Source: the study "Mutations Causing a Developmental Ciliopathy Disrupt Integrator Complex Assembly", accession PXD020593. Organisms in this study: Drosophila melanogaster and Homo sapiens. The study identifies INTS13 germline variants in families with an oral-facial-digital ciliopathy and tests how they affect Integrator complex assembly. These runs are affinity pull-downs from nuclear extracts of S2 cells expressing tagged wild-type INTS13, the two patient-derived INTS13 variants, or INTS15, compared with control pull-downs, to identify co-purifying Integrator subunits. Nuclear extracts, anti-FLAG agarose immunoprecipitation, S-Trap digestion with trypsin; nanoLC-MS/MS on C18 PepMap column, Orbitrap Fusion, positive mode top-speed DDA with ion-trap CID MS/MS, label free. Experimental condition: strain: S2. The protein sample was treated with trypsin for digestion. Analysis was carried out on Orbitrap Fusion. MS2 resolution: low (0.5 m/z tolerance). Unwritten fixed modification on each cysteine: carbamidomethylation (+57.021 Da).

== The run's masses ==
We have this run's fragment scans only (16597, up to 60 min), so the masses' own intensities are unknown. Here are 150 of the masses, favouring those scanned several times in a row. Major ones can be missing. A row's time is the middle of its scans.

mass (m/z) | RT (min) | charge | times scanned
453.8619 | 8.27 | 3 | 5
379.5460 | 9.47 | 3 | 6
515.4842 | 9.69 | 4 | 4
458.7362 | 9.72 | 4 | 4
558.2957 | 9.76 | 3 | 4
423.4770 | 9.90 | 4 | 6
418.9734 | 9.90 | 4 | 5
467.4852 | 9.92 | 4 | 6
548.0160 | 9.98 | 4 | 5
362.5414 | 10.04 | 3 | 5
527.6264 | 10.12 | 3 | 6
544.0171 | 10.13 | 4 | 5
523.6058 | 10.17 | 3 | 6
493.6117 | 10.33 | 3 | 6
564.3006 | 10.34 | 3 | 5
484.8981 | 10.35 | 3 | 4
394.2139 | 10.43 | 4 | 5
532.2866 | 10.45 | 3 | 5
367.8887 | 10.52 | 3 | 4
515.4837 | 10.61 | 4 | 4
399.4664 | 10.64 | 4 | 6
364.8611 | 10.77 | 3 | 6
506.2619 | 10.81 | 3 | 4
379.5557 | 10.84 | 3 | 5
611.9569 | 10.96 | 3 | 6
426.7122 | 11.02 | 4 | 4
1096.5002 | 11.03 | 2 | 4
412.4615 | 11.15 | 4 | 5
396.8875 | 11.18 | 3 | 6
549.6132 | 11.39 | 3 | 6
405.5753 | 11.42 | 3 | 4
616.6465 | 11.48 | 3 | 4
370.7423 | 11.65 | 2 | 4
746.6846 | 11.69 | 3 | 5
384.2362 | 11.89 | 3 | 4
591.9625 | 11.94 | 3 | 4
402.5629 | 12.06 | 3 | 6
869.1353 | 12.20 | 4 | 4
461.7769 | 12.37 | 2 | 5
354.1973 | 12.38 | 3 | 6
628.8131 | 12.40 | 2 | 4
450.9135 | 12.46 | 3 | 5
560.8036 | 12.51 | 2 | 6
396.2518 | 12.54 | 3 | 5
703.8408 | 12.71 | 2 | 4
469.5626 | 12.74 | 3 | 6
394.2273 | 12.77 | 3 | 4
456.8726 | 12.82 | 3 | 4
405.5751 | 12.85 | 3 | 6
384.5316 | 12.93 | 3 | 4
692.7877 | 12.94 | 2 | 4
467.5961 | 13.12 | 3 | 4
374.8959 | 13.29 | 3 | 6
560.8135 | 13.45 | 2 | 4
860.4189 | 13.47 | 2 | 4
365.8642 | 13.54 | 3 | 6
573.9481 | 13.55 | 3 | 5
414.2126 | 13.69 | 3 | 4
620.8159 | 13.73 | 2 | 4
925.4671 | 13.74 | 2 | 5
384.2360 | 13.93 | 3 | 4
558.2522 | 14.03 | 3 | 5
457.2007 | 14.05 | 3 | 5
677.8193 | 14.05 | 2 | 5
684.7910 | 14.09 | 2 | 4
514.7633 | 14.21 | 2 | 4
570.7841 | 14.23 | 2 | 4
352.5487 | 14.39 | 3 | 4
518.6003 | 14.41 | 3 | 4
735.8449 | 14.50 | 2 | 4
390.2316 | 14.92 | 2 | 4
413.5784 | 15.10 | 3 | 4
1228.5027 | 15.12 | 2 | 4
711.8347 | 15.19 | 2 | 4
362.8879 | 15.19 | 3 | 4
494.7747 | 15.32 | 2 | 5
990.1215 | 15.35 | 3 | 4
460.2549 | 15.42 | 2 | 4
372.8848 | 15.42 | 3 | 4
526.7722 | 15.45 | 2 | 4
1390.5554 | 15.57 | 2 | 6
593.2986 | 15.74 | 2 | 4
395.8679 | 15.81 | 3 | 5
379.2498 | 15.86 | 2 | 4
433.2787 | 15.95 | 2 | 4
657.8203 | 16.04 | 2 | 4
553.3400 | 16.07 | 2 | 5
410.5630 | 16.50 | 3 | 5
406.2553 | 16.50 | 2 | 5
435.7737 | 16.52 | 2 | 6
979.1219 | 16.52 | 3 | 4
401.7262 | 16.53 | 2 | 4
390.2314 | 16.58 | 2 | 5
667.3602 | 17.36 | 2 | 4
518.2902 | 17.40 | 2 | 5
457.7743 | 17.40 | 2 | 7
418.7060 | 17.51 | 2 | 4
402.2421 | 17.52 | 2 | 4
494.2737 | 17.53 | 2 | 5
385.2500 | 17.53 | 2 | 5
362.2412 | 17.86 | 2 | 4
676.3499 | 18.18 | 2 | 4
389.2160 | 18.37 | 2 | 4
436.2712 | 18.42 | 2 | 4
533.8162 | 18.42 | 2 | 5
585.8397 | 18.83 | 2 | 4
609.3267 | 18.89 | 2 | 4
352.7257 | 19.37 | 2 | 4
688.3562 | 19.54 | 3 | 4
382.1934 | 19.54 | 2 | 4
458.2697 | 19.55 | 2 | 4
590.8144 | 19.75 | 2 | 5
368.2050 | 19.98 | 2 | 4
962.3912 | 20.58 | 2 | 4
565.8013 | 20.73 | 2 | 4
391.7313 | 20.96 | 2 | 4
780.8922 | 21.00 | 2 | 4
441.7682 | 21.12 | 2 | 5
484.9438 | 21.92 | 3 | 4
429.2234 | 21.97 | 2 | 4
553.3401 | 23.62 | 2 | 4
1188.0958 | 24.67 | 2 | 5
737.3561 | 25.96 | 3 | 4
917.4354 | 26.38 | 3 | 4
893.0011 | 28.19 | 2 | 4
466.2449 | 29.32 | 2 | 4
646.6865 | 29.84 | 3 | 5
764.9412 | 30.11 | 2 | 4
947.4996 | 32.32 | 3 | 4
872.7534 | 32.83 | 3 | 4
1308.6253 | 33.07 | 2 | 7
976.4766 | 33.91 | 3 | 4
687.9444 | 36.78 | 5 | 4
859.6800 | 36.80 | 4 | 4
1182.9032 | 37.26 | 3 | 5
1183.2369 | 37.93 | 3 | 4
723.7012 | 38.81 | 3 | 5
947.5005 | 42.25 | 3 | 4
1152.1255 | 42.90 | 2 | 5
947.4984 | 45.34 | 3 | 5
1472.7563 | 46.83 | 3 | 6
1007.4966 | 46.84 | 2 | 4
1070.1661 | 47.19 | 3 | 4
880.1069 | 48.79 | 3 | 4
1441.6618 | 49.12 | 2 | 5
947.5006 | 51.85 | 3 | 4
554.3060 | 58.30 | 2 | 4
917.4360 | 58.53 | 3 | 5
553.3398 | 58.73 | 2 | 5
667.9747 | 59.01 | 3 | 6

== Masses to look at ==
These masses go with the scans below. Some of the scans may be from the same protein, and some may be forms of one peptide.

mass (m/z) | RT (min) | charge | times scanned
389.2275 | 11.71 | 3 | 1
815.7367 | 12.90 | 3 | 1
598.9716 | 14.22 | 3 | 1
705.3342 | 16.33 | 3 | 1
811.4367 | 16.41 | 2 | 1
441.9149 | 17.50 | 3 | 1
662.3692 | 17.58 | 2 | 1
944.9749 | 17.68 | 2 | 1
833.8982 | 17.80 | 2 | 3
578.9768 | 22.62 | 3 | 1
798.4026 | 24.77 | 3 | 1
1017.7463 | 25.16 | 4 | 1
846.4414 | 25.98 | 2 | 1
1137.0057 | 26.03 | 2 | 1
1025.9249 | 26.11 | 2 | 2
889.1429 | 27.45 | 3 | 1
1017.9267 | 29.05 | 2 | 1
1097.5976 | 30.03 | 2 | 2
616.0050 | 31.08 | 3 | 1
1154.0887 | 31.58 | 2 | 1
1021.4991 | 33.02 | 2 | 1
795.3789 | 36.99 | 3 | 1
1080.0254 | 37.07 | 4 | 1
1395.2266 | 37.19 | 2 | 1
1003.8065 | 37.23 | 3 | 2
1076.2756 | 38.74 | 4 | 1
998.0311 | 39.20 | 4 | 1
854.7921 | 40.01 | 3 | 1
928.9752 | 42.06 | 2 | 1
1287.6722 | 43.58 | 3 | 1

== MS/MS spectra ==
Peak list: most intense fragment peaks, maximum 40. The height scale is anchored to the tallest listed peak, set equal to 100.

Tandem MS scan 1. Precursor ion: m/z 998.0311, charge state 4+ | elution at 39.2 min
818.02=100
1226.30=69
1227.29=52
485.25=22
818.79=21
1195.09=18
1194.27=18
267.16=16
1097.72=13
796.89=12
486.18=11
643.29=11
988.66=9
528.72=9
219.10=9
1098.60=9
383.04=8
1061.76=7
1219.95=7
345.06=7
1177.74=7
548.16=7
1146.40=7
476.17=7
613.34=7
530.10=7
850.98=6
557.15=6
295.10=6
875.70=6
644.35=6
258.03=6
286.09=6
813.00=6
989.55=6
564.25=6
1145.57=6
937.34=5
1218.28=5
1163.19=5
Candidates, best first:
* YMPGVEFLGATDSAVPCAM(ox)LLNLAQVLQEQLKPLKK - good, 90%
From: Glutaminyl-peptide cyclotransferase (isoQC, Q86PD7)
Assignments:
- y4, 485.25
- y5, 613.34
- y15++, 875.70
- y17++, 988.66
- y19++, 1097.72
- y21++, 1226.30
- y21+++, 818.02
- y22+++, 850.98
- b2, 295.10
- b5, 548.16
- b8, 937.34
- y2-NH3, 258.03
- b5-H2O, 530.10
- a2, 267.16
- y33-H2O+++ or y33-NH3+++, 1194.27

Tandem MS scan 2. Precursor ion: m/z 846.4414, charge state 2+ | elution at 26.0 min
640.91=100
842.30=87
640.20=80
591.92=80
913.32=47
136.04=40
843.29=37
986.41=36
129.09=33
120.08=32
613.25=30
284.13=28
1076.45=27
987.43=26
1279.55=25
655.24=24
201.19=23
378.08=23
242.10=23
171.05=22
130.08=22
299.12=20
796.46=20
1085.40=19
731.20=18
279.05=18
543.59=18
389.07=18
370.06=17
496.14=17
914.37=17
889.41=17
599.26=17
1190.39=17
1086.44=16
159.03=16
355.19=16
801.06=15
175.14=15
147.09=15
Candidates, best first:
* IGLAFNYAPGNENALK - firm, 99%
From: Protein 4.1 homolog (cora, Q9V8R9)
Assignments:
- y1, 147.09
- y8, 842.30
- y9, 913.32
- y10, 1076.45
- y11, 1190.39
- b2, 171.05
- b3, 284.13
- b4, 355.19
- y1-H2O, 129.09
- y2-H2O, 242.10
- b6-NH3, 599.26
- b10-H2O, 986.41
- immonium F, 120.08
- immonium Y, 136.04
- y8 iso1, 843.29
- y9 iso1, 914.37

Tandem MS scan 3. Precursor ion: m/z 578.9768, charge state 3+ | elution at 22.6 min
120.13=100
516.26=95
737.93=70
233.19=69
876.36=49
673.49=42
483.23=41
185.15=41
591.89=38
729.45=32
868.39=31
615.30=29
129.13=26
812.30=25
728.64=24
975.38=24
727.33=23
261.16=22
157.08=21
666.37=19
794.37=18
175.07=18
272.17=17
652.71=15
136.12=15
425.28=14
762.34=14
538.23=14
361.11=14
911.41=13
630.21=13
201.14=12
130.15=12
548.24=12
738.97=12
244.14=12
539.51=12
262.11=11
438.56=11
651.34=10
Candidates, best first:
* FLEYSNLSDKLHLR - firm, 99%
From: Glutaminyl-peptide cyclotransferase (isoQC, Q86PD7)
Assignments:
- y1, 175.07
- y3, 425.28
- y4, 538.23
- y5, 666.37
- y7, 868.39
- y9++, 548.24
- y10++, 591.89
- y11++, 673.49
- y12++, 737.93
- y13++, 794.37
- b2, 261.16
- b12+++, 483.23
- y1-H2O, 157.08
- y9-H2O++, 539.51
- a2, 233.19
- immonium F, 120.13
- immonium Y, 136.12

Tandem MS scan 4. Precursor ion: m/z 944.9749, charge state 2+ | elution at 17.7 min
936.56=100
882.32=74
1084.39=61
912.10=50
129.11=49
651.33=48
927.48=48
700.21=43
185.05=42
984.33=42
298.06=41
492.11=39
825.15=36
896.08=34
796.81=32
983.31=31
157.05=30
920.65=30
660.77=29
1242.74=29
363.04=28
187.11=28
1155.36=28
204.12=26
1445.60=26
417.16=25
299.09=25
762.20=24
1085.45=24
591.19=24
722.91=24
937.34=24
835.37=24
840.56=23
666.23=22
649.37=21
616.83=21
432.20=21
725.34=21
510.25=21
Candidates, best first:
* SPLFTTSATTGPHVESTR - firm, 99%
From: Protein 4.1 homolog (cora, Q9V8R9)
Assignments:
- y3, 363.04
- y4, 492.11
- y5, 591.19
- y7, 825.15
- y8, 882.32
- y9, 983.31
- y10, 1084.39
- y11, 1155.36
- y14++, 722.91
- y15++, 796.81
- b2, 185.05
- b3, 298.06
- a2, 157.05
- a4, 417.16
- y10 iso1, 1085.45

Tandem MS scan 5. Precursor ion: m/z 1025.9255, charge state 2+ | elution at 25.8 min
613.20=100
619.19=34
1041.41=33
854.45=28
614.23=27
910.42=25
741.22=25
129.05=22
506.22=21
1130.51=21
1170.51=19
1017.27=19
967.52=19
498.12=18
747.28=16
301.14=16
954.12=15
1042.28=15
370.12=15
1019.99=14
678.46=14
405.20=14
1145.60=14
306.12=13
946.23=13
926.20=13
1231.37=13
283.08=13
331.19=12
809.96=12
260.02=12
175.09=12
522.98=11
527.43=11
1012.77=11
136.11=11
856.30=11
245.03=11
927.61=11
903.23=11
Candidates, best first:
* SGDETM(ox)DEEMYQLTVMR - firm, 99%
From: Eukaryotic translation initiation factor 3 subunit H (eIF3h, Q9U9Q4)
Assignments:
- y1, 175.09
- y2, 306.12
- y3, 405.20
- y4, 506.22
- y6, 747.28
- y7, 910.42
- y8, 1041.41
- y9, 1170.51
- y15++, 954.12
- b3, 260.02
- b6-H2O or y5, 619.19
- immonium Y, 136.11
- y8 iso1, 1042.28

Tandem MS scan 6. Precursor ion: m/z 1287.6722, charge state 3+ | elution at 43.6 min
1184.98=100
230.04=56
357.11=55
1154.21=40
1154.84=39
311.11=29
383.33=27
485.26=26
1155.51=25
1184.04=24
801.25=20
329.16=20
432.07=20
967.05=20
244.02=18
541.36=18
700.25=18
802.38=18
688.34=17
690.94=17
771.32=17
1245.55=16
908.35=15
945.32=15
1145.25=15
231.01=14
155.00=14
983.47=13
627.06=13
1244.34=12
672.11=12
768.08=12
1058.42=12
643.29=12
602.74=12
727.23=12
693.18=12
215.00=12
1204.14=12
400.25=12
Candidates, best first:
* YM(ox)PGVEFLGATDSAVPCAMLLNLAQVLQEQLKPLK - tentative, 60%
From: Glutaminyl-peptide cyclotransferase (isoQC, Q86PD7), if the peptide is right
Assignments:
- y3, 357.11
- y4, 485.26
- y8, 983.47
- y20++, 1154.21
- y21++, 1204.14
- b2, 311.11
- b6, 693.18
- y20-H2O++, 1145.25

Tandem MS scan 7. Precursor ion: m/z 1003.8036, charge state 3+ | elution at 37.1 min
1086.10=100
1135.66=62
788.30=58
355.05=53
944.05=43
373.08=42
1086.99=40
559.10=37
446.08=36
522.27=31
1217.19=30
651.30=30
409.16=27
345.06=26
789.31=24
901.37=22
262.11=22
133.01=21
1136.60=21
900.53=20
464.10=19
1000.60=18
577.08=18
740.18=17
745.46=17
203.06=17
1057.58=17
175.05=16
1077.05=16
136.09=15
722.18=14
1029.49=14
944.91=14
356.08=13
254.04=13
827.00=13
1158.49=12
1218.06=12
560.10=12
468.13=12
Candidates, best first:
* DSCTLYVGNLSFYTTEEQIHELFSR - firm, 99%
From: Nuclear cap-binding protein subunit 2 (Cbp20, Q9V3L6)
Assignments:
- y1, 175.05
- y2, 262.11
- y3, 409.16
- y4, 522.27
- y5, 651.30
- y6, 788.30
- y7, 901.37
- y8, 1029.49
- y9, 1158.49
- y12++, 745.46
- y13++, 827.00
- y14++, 900.53
- y15++, 944.05
- y16++, 1000.60
- y17++, 1057.58
- y18++, 1086.10
- y19++, 1135.66
- y20++, 1217.19
- b2, 203.06
- b4, 464.10
- b5, 577.08
- b6, 740.18
- y18-H2O++, 1077.05
- b3-H2O, 345.06
- b4-H2O, 446.08
- b5-H2O, 559.10
- b6-H2O, 722.18
- immonium Y, 136.09
- b5-H2O iso1, 560.10
- y6 iso1, 789.31

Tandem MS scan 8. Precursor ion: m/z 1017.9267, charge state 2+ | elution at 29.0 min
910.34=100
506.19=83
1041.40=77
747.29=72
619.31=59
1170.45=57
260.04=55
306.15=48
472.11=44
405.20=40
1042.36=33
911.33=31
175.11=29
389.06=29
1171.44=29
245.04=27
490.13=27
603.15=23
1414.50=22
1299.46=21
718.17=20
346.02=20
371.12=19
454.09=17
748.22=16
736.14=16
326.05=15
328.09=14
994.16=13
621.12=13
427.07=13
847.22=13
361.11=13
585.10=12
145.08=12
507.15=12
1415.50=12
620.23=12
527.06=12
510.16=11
Compared with scan 5, the neutral mass is about 16.00 Da lighter. Shared peaks include that scan's y1, y2, y3, y4, y6, y7, y8 and y9.
Candidates, best first:
* SGDETMDEEMYQLTVMR - firm, 99%
From: Eukaryotic translation initiation factor 3 subunit H (eIF3h, Q9U9Q4)
Assignments:
- y1, 175.11
- y2, 306.15
- y3, 405.20
- y4, 506.19
- y5, 619.31
- y6, 747.29
- y7, 910.34
- y8, 1041.40
- y9, 1170.45
- y10, 1299.46
- y11, 1414.50
- b2, 145.08
- b3, 260.04
- b4, 389.06
- b5, 490.13
- b6, 621.12
- b7, 736.14
- b9, 994.16
- b4-H2O, 371.12
- b5-H2O, 472.11
- b6-H2O, 603.15
- b7-H2O, 718.17
- b8-H2O, 847.22
- a4, 361.11
- y4 iso1, 507.15
- y5 iso1, 620.23
- y6 iso1, 748.22
- y7 iso1, 911.33
- y8 iso1, 1042.36
- y9 iso1, 1171.44
- y11 iso1, 1415.50

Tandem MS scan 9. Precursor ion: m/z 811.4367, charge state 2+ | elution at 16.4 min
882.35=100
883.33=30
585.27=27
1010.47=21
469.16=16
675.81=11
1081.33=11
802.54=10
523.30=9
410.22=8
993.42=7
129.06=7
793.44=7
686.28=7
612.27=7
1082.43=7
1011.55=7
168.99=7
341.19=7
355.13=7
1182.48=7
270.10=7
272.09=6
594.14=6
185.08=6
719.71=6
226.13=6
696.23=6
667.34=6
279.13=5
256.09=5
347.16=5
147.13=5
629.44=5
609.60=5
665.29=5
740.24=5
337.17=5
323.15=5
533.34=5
Candidates, best first:
* LASPATAQPVTPNAAGR - firm, 99%
From: FI13065p (CG7472, A8JQY9)
Assignments:
- y6, 585.27
- y7, 686.28
- y9, 882.35
- y10, 1010.47
- y11, 1081.33
- y12, 1182.48
- y14++, 675.81
- b2, 185.08
- b3, 272.09
- b7, 612.27
- b8, 740.24
- y10-NH3, 993.42
- b6-H2O, 523.30
- b7-H2O, 594.14
- a4, 341.19
- parent-H2O++, 802.54
- y9 iso1, 883.33
- y10 iso1, 1011.55
- y11 iso1, 1082.43

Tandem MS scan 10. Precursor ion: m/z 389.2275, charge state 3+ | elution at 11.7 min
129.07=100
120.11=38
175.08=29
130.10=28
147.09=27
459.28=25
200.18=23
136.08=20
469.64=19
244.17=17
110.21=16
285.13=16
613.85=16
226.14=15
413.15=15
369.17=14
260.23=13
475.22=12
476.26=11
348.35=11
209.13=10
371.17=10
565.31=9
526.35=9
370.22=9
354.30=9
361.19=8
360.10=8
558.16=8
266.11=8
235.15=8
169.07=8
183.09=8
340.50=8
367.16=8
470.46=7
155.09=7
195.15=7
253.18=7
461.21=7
Candidates, best first:
* NLKDHVAQLK - firm, 99%
From: Transcription factor Jra (Jra, P18289)
Assignments:
- y1, 147.09
- y2, 260.23
- y4, 459.28
- y5, 558.16
- y6++, 348.35
- y8++, 469.64
- y9++, 526.35
- b6++, 354.30
- y1-H2O, 129.07
- y3-NH3, 371.17
- a2, 200.18
- immonium H, 110.21

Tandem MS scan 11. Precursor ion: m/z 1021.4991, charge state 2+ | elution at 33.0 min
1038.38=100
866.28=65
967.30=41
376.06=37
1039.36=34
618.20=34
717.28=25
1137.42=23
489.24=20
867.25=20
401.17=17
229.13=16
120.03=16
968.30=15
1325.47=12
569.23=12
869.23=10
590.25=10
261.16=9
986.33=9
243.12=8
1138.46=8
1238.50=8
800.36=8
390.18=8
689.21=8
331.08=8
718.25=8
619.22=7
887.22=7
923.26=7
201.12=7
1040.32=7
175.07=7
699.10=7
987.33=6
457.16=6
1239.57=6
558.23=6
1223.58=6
Candidates, best first:
* DLFLEVSTVATPAECYAR - firm, 99%
From: LD46502p (qkr58E-3, Q95TJ8)
Assignments:
- y1, 175.07
- y4, 569.23
- y7, 866.28
- y8, 967.30
- y9, 1038.38
- y10, 1137.42
- y11, 1238.50
- y12, 1325.47
- b3, 376.06
- b4, 489.24
- b5, 618.20
- b6, 717.28
- b8-H2O, 887.22
- b9-H2O, 986.33
- a2, 201.12
- a5, 590.25
- a6, 689.21
- b2 or y2-NH3, 229.13
- immonium F, 120.03
- b5 iso1, 619.22
- b6 iso1, 718.25
- y7 iso1, 867.25
- y8 iso1, 968.30
- b9-H2O iso1, 987.33
- y9 iso1, 1039.36
- y10 iso1, 1138.46
- y11 iso1, 1239.57

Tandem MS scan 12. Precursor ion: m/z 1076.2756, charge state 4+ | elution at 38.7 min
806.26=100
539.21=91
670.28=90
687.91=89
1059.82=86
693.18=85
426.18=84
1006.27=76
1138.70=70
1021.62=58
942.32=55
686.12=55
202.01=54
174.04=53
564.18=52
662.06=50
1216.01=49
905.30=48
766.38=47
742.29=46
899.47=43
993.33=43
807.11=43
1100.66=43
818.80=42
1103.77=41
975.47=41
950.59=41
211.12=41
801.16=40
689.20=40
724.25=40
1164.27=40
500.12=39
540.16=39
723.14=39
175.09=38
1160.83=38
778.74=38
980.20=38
Candidates, best first:
* NSPLTNIMMSELNELLPEDKGHNFLDLGTATVLENQM(ox)R at M+1 - speculative, 20%
* NSPLTNIMMSELNELLPEDKGHN(deam)FLDLGTATVLENQM(ox)R - speculative, 20%
* NSPLTNIMMSELN(deam)ELLPEDKGHNFLDLGTATVLENQM(ox)R - speculative, 15%
* NSPLTN(deam)IMMSELNELLPEDKGHNFLDLGTATVLENQM(ox)R - speculative, 15%
From: Eukaryotic translation initiation factor 3 subunit H (eIF3h, Q9U9Q4), if the peptide is right
Assignments (first sequence):
- y4, 564.18
- y5, 693.18
- y6, 806.26
- y7, 905.30
- y8, 1006.27
- y9++, 539.21
- y29+++, 1100.66
- b2, 202.01
- b21++, 1164.27
- a2, 174.04
- y6 iso1, 807.11

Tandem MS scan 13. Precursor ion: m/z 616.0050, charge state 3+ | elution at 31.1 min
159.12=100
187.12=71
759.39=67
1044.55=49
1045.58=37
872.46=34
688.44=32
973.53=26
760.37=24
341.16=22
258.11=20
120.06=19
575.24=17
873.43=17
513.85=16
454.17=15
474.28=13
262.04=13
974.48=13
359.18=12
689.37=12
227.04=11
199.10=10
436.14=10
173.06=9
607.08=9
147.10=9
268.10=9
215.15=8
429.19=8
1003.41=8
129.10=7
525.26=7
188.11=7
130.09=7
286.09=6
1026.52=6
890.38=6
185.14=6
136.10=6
Candidates, best first:
* TVDVLTSRTGGAYIPPAK - tentative, 45%
* KETQMKDLDVITIPSK - speculative, 5%
More than one sequence is compatible with the scan.
From: Pre-mRNA-splicing factor CWC22 homolog (ncm, Q9VJ87), if the peptide is right
Assignments (first sequence):
- y1, 147.10
- y5, 525.26
- y6, 688.44
- y7, 759.39
- b8, 872.46
- b9, 973.53
- y1-H2O, 129.10
- a2, 173.06
- immonium Y, 136.10
- y6 iso1, 689.37
- y7 iso1, 760.37

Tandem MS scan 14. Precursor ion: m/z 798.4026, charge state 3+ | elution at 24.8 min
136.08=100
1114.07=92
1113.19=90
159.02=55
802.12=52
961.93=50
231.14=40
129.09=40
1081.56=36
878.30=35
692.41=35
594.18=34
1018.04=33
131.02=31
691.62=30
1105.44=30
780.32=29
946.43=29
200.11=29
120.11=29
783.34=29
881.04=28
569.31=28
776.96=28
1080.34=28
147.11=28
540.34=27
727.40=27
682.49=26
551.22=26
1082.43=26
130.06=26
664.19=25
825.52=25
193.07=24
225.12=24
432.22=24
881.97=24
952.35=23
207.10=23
Candidates, best first:
* SHQQLLEDELGGENKENIQLV - good, 90%
From: Protein nessun dorma (nesd, Q9VIP0)
Assignments:
- y2, 231.14
- b2, 225.12
- b5, 594.18
- b9, 1080.34
- b17++, 961.93
- b18++, 1018.04
- y5-NH3, 569.31
- y7-H2O, 825.52
- b2-H2O, 207.10
- b17-H2O++, 952.35

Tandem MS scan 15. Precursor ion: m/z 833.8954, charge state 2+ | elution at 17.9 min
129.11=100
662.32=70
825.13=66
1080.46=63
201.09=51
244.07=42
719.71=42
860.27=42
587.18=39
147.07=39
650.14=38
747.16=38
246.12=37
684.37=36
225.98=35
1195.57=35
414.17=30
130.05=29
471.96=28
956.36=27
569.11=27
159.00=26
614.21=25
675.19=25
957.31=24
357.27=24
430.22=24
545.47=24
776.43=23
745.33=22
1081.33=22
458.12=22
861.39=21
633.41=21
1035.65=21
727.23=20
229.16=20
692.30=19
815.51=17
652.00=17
Candidates, best first:
* DLDKDGYLNEEEVK - firm, 99%
From: Reticulocalbin-3 (scf, Q9W0H8)
Assignments:
- y1, 147.07
- y2, 246.12
- y5, 633.41
- y6, 747.16
- y7, 860.27
- y9, 1080.46
- y10, 1195.57
- y11++, 662.32
- y12++, 719.71
- y13++, 776.43
- b4, 471.96
- b5, 587.18
- y1-H2O, 129.11
- y3-H2O, 357.27
- b5-H2O, 569.11
- a2, 201.09
- b2 or y2-NH3, 229.16
- parent-H2O++, 825.13
- y7 iso1, 861.39
- y9 iso1, 1081.33

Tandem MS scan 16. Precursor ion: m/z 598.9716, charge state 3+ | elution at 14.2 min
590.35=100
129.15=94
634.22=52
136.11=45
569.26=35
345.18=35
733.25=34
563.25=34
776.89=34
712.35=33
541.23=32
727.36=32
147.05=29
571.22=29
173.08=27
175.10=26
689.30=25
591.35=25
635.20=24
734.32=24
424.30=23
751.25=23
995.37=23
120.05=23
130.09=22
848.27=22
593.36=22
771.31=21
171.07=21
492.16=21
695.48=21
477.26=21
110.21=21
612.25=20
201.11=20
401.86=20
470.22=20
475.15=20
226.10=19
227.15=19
Candidates, best first:
* KQVNYTDGGVVAADTTR - firm, 99%
From: Chromodomain-helicase-DNA-binding protein Mi-2 homolog (Mi-2, O97159)
Assignments:
- y1, 175.10
- y4, 492.16
- y5, 563.25
- y6, 634.22
- y7, 733.25
- b2++, 129.15
- b4, 470.22
- y4-NH3, 475.15
- immonium Y, 136.11
- y6 iso1, 635.20

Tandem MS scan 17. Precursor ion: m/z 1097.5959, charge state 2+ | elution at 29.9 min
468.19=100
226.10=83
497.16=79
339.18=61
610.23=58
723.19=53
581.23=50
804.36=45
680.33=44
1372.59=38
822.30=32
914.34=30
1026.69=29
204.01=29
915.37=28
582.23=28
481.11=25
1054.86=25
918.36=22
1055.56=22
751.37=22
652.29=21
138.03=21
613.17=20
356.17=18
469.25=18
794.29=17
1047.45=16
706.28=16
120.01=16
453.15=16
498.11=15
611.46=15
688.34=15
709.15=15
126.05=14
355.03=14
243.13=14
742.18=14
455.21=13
Candidates, best first:
* AAPQLEIVPLDENPPLPPQR - firm, 99%
From: Ribosome biogenesis protein BRX1 homolog (CG11583, Q9VZE6)
Assignments:
- y4, 497.16
- y7, 804.36
- y8, 918.36
- y9, 1047.45
- y12, 1372.59
- y16++, 914.34
- y18++, 1026.69
- b5, 481.11
- b7, 723.19
- b8, 822.30
- b7-NH3, 706.28
- a5, 453.15
- a8, 794.29
- y5 or b6, 610.23
- y4 iso1, 498.11

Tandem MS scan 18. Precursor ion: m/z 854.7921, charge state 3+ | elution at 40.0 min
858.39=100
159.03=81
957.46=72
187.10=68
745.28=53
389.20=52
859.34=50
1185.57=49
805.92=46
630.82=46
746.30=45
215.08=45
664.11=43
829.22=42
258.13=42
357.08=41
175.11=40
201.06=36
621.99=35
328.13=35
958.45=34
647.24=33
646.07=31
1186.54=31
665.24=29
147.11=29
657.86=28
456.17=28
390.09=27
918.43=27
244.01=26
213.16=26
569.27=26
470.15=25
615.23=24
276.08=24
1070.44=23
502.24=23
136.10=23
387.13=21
Candidates, best first:
* SVAENYPLTTTTVDLVINEIIEK - firm, 99%
From: Protein mini spindles (msps, Q9VEZ3)
Assignments:
- y1, 147.11
- y2, 276.08
- y3, 389.20
- y4, 502.24
- y6, 745.28
- y7, 858.39
- y8, 957.46
- y9, 1070.44
- y10, 1185.57
- b2, 187.10
- b3, 258.13
- b4, 387.13
- b6, 664.11
- b12-H2O++, 630.82
- a2, 159.03
- immonium Y, 136.10
- y7 iso1, 859.34
- y8 iso1, 958.45
- y10 iso1, 1186.54

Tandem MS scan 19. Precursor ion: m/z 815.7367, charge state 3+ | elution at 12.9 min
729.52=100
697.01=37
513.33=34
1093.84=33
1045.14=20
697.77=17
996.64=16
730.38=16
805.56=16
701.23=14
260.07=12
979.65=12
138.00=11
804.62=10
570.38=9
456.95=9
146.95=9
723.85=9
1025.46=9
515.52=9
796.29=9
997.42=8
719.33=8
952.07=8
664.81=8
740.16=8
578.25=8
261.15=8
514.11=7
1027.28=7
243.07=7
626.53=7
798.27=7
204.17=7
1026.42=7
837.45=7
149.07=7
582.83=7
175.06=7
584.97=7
Candidates, best first:
* MQPPPQGTPPSSTNPAQQSPNKR - good, 90%
From: FI13065p (CG7472, A8JQY9)
Assignments:
- y1, 175.06
- y6, 729.52
- y9, 1025.46
- y9++, 513.33
- y10++, 570.38
- y19++, 996.64
- y20++, 1045.14
- y20+++, 697.01
- y21++, 1093.84
- b2, 260.07
- b8, 837.45
- b2-NH3, 243.07
- b7-NH3, 719.33
- y6 iso1, 730.38
- y9 iso1, 1026.42

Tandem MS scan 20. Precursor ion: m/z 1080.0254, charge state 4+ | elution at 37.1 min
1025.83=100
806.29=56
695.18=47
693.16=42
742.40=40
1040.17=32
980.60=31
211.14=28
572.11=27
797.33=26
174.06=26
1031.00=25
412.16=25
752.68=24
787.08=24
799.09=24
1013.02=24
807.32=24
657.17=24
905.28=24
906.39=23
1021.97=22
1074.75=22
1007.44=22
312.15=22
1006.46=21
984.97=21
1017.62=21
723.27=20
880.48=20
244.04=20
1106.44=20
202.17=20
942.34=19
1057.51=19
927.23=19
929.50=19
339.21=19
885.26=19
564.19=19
Candidates, best first:
* NSPLTNIMM(ox)SELNELLPEDKGHNFLDLGTATVLENQM(ox)R - speculative, 30%
* NSPLTNIM(ox)MSELNELLPEDKGHNFLDLGTATVLENQM(ox)R - speculative, 30%
The peaks do not settle the modification site.
From: Eukaryotic translation initiation factor 3 subunit H (eIF3h, Q9U9Q4), if the peptide is right
Assignments (first sequence):
- y4, 564.19
- y5, 693.16
- y6, 806.29
- y7, 905.28
- y8, 1006.46
- b2, 202.17
- b4, 412.16
- b7-NH3, 723.27
- a2, 174.06
- y6 iso1, 807.32

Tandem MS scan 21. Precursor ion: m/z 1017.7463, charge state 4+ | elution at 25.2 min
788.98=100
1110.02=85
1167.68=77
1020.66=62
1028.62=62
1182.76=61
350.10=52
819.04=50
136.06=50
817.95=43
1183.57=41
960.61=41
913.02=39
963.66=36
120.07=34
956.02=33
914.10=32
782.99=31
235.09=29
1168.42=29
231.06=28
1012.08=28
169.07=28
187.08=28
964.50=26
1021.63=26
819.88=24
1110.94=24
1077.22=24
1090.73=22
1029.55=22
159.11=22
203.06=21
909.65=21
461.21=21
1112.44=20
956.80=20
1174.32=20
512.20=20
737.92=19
Candidates, best first:
* TEPVGEEGPMSLDFQSPNLNTSTPNPNKRPGSLDLNSK - good, 90%
From: Transcription factor Jra (Jra, P18289)
Assignments:
- y4, 461.21
- y15++, 819.04
- y17++, 913.02
- y18++, 963.66
- y19++, 1020.66
- y20++, 1077.22
- y22++, 1182.76
- y22+++, 788.98
- y23+++, 817.95
- y25+++, 909.65
- y30+++, 1090.73
- b2, 231.06
- a2, 203.06
- immonium F, 120.07

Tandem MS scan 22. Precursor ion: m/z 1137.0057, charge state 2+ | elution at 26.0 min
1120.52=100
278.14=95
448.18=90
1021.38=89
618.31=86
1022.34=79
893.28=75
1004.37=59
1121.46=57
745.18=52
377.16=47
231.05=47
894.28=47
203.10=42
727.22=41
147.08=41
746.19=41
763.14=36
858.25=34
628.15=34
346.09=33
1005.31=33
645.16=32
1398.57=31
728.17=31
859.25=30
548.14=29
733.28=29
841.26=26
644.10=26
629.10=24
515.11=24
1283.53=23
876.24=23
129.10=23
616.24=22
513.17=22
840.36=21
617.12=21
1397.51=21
Candidates, best first:
* TEDSDNTINYVQCDGLAVMK - firm, 99%
From: Eukaryotic translation initiation factor 3 subunit H (eIF3h, Q9U9Q4)
Assignments:
- y1, 147.08
- y2, 278.14
- y3, 377.16
- y4, 448.18
- y6, 618.31
- y7, 733.28
- y8, 893.28
- y9, 1021.38
- y10, 1120.52
- y11, 1283.53
- y12, 1397.51
- b2, 231.05
- b3, 346.09
- b5, 548.14
- b7, 763.14
- b8, 876.24
- y1-H2O, 129.10
- y9-NH3, 1004.37
- b6-H2O, 644.10
- b6-NH3, 645.16
- b7-H2O, 745.18
- b8-H2O, 858.25
- a2, 203.10
- y8 iso1, 894.28
- y9-NH3 iso1, 1005.31
- y10 iso1, 1121.46

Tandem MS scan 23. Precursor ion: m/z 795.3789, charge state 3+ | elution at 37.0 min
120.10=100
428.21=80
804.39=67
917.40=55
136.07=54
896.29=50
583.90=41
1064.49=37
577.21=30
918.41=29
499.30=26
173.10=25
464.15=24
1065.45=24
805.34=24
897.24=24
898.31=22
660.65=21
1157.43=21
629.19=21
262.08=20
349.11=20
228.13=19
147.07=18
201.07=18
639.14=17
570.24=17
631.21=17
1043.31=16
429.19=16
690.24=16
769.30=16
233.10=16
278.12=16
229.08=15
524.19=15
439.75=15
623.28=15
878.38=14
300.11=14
Candidates, best first:
* GTHIDDEQFNYFINILDAMK - firm, 99%
From: RH42110p (Dmel\CG11123, Q7JX95)
Assignments:
- y1, 147.07
- y2, 278.12
- y3, 349.11
- y4, 464.15
- y5, 577.21
- y6, 690.24
- y7, 804.39
- y8, 917.40
- y9, 1064.49
- b5, 524.19
- b6, 639.14
- b8, 896.29
- b9, 1043.31
- b10, 1157.43
- b11++, 660.65
- b8-H2O, 878.38
- b10-H2O++, 570.24
- immonium F, 120.10
- immonium Y, 136.07
- y7 iso1, 805.34
- b8 iso1, 897.24
- y8 iso1, 918.41
- y9 iso1, 1065.45

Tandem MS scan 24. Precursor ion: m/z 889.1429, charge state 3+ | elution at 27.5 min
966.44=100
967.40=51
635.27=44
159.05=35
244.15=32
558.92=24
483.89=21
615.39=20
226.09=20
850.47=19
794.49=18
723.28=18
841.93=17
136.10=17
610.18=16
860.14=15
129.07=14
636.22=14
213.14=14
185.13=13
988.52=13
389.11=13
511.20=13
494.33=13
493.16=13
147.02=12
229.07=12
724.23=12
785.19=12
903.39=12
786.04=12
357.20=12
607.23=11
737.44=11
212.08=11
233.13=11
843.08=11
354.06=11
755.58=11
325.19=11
Candidates, best first:
* LQHQQPQQQLENNIPNLADVLPK - firm, 99%
From: Protein mini spindles (msps, Q9VEZ3)
Assignments:
- y1, 147.02
- y2, 244.15
- y3, 357.20
- y7, 755.58
- y9, 966.44
- y9++, 483.89
- y16++, 903.39
- b5, 635.27
- b8, 988.52
- b9++, 558.92
- b10++, 615.39
- b14++, 850.47
- y1-H2O, 129.07
- y2-H2O, 226.09
- b5 iso1, 636.22
- y9 iso1, 967.40

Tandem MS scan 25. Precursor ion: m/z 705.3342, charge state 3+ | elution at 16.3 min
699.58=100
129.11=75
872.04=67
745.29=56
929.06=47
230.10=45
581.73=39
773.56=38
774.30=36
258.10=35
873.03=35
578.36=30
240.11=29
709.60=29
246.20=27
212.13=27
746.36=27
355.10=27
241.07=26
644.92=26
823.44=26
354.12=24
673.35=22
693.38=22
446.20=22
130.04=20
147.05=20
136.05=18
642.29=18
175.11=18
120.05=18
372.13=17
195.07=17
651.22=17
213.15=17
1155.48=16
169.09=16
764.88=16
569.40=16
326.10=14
Candidates, best first:
* QENPVEEAAGDTKPSDAEVK - firm, 99%
From: Chromodomain-helicase-DNA-binding protein Mi-2 homolog (Mi-2, O97159)
Assignments:
- y1, 147.05
- y2, 246.20
- y4, 446.20
- y7, 745.29
- y13++, 644.92
- y14++, 709.60
- y15++, 773.56
- y16++, 823.44
- y17++, 872.04
- y17+++, 581.73
- y18++, 929.06
- b2, 258.10
- b3, 372.13
- y1-H2O, 129.11
- y15-H2O++, 764.88
- b2-H2O, 240.11
- b3-H2O, 354.12
- b3-NH3, 355.10
- a2, 230.10
- parent-H2O+++, 699.58
- y7 iso1, 746.36

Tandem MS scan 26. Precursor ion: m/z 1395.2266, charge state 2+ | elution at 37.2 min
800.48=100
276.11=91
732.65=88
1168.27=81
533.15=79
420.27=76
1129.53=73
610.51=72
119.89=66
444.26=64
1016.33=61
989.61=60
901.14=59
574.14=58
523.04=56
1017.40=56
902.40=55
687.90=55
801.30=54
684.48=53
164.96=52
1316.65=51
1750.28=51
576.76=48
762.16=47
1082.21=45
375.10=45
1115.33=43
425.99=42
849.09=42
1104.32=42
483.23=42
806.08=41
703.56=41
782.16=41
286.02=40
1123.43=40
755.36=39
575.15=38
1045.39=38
Candidates, best first:
* FQCSSVASPVLNAISIVDTPGILSGEK - good, 90%
From: AT21416p (Past1, Q8T8W3)
Assignments:
- y4, 420.27
- y5, 533.15
- y7, 703.56
- y8, 800.48
- y10, 1016.33
- y11, 1115.33
- b4, 523.04
- b7-H2O, 762.16
- b10-H2O, 1045.39
- y2 or b2, 276.11
- y8 iso1, 801.30

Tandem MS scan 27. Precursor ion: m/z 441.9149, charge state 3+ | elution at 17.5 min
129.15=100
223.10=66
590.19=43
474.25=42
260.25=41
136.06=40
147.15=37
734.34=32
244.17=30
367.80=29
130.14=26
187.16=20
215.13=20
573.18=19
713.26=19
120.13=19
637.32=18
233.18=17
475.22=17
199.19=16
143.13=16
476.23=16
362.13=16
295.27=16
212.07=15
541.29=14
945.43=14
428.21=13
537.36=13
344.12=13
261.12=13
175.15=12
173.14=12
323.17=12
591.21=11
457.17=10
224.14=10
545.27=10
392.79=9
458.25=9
Candidates, best first:
* SYKPNPYTILK - firm, 99%
From: LD46502p (qkr58E-3, Q95TJ8)
Assignments:
- y1, 147.15
- y2, 260.25
- y3++, 187.16
- y4, 474.25
- y5, 637.32
- y6, 734.34
- y6++, 367.80
- y8, 945.43
- y9++, 537.36
- b5, 590.19
- b6++, 344.12
- b3-NH3, 362.13
- b5-NH3, 573.18
- a2, 223.10
- immonium Y, 136.06
- y4 iso1, 475.22
- b5 iso1, 591.21

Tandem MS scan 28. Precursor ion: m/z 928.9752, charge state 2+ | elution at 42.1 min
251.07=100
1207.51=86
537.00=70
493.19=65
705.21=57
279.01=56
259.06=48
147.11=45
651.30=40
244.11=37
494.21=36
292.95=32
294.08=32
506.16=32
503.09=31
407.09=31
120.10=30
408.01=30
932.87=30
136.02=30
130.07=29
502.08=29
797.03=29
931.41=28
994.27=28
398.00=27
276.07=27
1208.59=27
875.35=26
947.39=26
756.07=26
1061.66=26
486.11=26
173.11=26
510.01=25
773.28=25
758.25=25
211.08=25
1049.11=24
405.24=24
Candidates, best first:
* DYEEIFIQNVLAQFK - firm, 99%
From: Protein mini spindles (msps, Q9VEZ3)
Assignments:
- y1, 147.11
- y4, 493.19
- y6, 705.21
- y8, 947.39
- y10, 1207.51
- b2, 279.01
- b4, 537.00
- b6, 797.03
- y1-NH3, 130.07
- y2-H2O, 276.07
- y3-NH3, 405.24
- a2, 251.07
- immonium F, 120.10
- immonium Y, 136.02
- y10 iso1, 1208.59

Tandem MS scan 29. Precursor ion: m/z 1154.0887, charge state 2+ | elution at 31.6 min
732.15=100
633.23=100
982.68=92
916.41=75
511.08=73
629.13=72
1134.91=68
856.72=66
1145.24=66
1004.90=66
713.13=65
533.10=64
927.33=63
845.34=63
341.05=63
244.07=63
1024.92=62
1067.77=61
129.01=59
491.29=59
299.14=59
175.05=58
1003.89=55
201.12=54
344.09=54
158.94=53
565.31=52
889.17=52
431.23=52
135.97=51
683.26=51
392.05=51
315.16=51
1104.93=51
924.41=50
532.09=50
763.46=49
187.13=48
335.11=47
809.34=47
Candidates, best first:
* TGIQQTSSMADTQLLVAAVGMGK - good, 90%
From: Mediator of RNA polymerase II transcription subunit 8 (MED8, A1ZBT5)
Assignments:
- y3, 335.11
- y4, 392.05
- y5, 491.29
- y7, 633.23
- y8, 732.15
- y9, 845.34
- b2, 158.94
- b6, 629.13
- y1-H2O, 129.01
- b5-NH3, 511.08
- a3, 244.07
- parent-H2O++, 1145.24

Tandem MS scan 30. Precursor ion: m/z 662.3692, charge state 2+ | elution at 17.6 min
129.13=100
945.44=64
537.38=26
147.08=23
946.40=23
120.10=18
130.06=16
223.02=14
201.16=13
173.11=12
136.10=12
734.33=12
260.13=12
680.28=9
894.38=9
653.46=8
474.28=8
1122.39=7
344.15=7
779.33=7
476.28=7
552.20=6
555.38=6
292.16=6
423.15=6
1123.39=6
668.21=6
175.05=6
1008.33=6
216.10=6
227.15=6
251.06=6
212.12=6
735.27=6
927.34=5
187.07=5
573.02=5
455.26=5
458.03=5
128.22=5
The same neutral mass as scan 27, at another charge and at about the same time. Shared peaks include scan 27's b6++, y1, y2, y4, y6, y8 and y9++.
Candidates, best first:
* SYKPNPYTILK - firm, 99%
From: LD46502p (qkr58E-3, Q95TJ8)
Assignments:
- y1, 147.08
- y2, 260.13
- y4, 474.28
- y6, 734.33
- y8, 945.44
- y9++, 537.38
- b2, 251.06
- b4, 476.28
- b6++, 344.15
- y1-H2O, 129.13
- a2, 223.02
- parent-H2O++, 653.46
- immonium Y, 136.10
- y6 iso1, 735.27
- y8 iso1, 946.40

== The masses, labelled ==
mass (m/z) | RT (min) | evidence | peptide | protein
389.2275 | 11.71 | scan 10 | NLKDHVAQLK | Jra
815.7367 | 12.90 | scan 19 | MQPPPQGTPPSSTNPAQQSPNKR | FI13065p (A8JQY9)
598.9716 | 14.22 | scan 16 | KQVNYTDGGVVAADTTR | Mi-2
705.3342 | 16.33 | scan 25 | QENPVEEAAGDTKPSDAEVK | Mi-2
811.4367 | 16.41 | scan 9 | LASPATAQPVTPNAAGR | FI13065p (A8JQY9)
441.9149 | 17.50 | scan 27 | SYKPNPYTILK | qkr58E-3
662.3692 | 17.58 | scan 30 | SYKPNPYTILK | qkr58E-3
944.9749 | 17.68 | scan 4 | SPLFTTSATTGPHVESTR | cora
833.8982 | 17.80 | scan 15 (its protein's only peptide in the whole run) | DLDKDGYLNEEEVK | scf (rests on one peptide)
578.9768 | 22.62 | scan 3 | FLEYSNLSDKLHLR | isoQC
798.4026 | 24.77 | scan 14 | SHQQLLEDELGGENKENIQLV | nesd
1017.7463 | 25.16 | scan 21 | TEPVGEEGPMSLDFQSPNLNTSTPNPNKRPGSLDLNSK | Jra
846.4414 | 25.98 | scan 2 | IGLAFNYAPGNENALK | cora
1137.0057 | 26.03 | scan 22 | TEDSDNTINYVQCDGLAVMK | eIF3h
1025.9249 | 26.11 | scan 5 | SGDETM(ox)DEEMYQLTVMR | eIF3h
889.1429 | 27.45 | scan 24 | LQHQQPQQQLENNIPNLADVLPK | msps
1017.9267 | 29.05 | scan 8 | SGDETMDEEMYQLTVMR | eIF3h
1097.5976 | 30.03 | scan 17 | AAPQLEIVPLDENPPLPPQR | CG11583
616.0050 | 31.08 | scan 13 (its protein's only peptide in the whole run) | TVDVLTSRTGGAYIPPAK (only a guess) | ncm, if the peptide is right (rests on one peptide)
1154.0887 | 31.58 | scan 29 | TGIQQTSSMADTQLLVAAVGMGK | MED8
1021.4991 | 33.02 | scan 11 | DLFLEVSTVATPAECYAR | qkr58E-3
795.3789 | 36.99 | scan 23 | GTHIDDEQFNYFINILDAMK | RH42110p (Q7JX95)
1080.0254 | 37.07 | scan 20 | NSPLTNIMM(ox)SELNELLPEDKGHNFLDLGTATVLENQM(ox)R (only a guess) | eIF3h, if the peptide is right
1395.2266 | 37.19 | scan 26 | FQCSSVASPVLNAISIVDTPGILSGEK | Past1
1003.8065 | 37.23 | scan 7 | DSCTLYVGNLSFYTTEEQIHELFSR | Cbp20
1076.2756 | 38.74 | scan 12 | NSPLTNIMMSELNELLPEDKGHNFLDLGTATVLENQM(ox)R at M+1 (only a guess) | eIF3h, if the peptide is right
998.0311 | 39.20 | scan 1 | YMPGVEFLGATDSAVPCAM(ox)LLNLAQVLQEQLKPLKK | isoQC
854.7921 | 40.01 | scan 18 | SVAENYPLTTTTVDLVINEIIEK | msps
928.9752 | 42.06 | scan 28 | DYEEIFIQNVLAQFK | msps
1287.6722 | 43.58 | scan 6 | YM(ox)PGVEFLGATDSAVPCAMLLNLAQVLQEQLKPLK (uncertain) | isoQC, if the peptide is right

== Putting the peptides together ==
- Scans 1 and 3: 2 peptides of Glutaminyl-peptide cyclotransferase (isoQC, Q86PD7). These scans cover residues 52-65 and 142-177 of its 354 residues. Scan 6 may belong here too.
- Scans 2 and 4: 2 peptides of Protein 4.1 homolog (cora, Q9V8R9). These scans cover residues 605-620 and 1590-1607 of its 1698 residues.
- Scans 5, 8 and 22: 2 peptides of Eukaryotic translation initiation factor 3 subunit H (eIF3h, Q9U9Q4). These scans cover residues 12-31 and 70-86 of its 338 residues. Scans 12 and 20 may belong here too.
- Scans 9 and 19: 2 peptides of FI13065p (CG7472, A8JQY9). These scans cover residues 620-636 and 757-779 of its 994 residues.
- Scans 10 and 21: 2 peptides of Transcription factor Jra (Jra, P18289). These scans cover residues 30-67 and 260-269 of its 289 residues.
- Scans 11, 27 and 30: 2 peptides of LD46502p (qkr58E-3, Q95TJ8). These scans cover residues 153-170 and 307-317 of its 320 residues.
- Scans 16 and 25: 2 peptides of Chromodomain-helicase-DNA-binding protein Mi-2 homolog (Mi-2, O97159). These scans cover residues 1328-1344 and 1609-1628 of its 1982 residues.
- Scans 18, 24 and 28: 3 peptides of Protein mini spindles (msps, Q9VEZ3). These scans cover residues 662-684, 1574-1596 and 1638-1652 of its 2042 residues.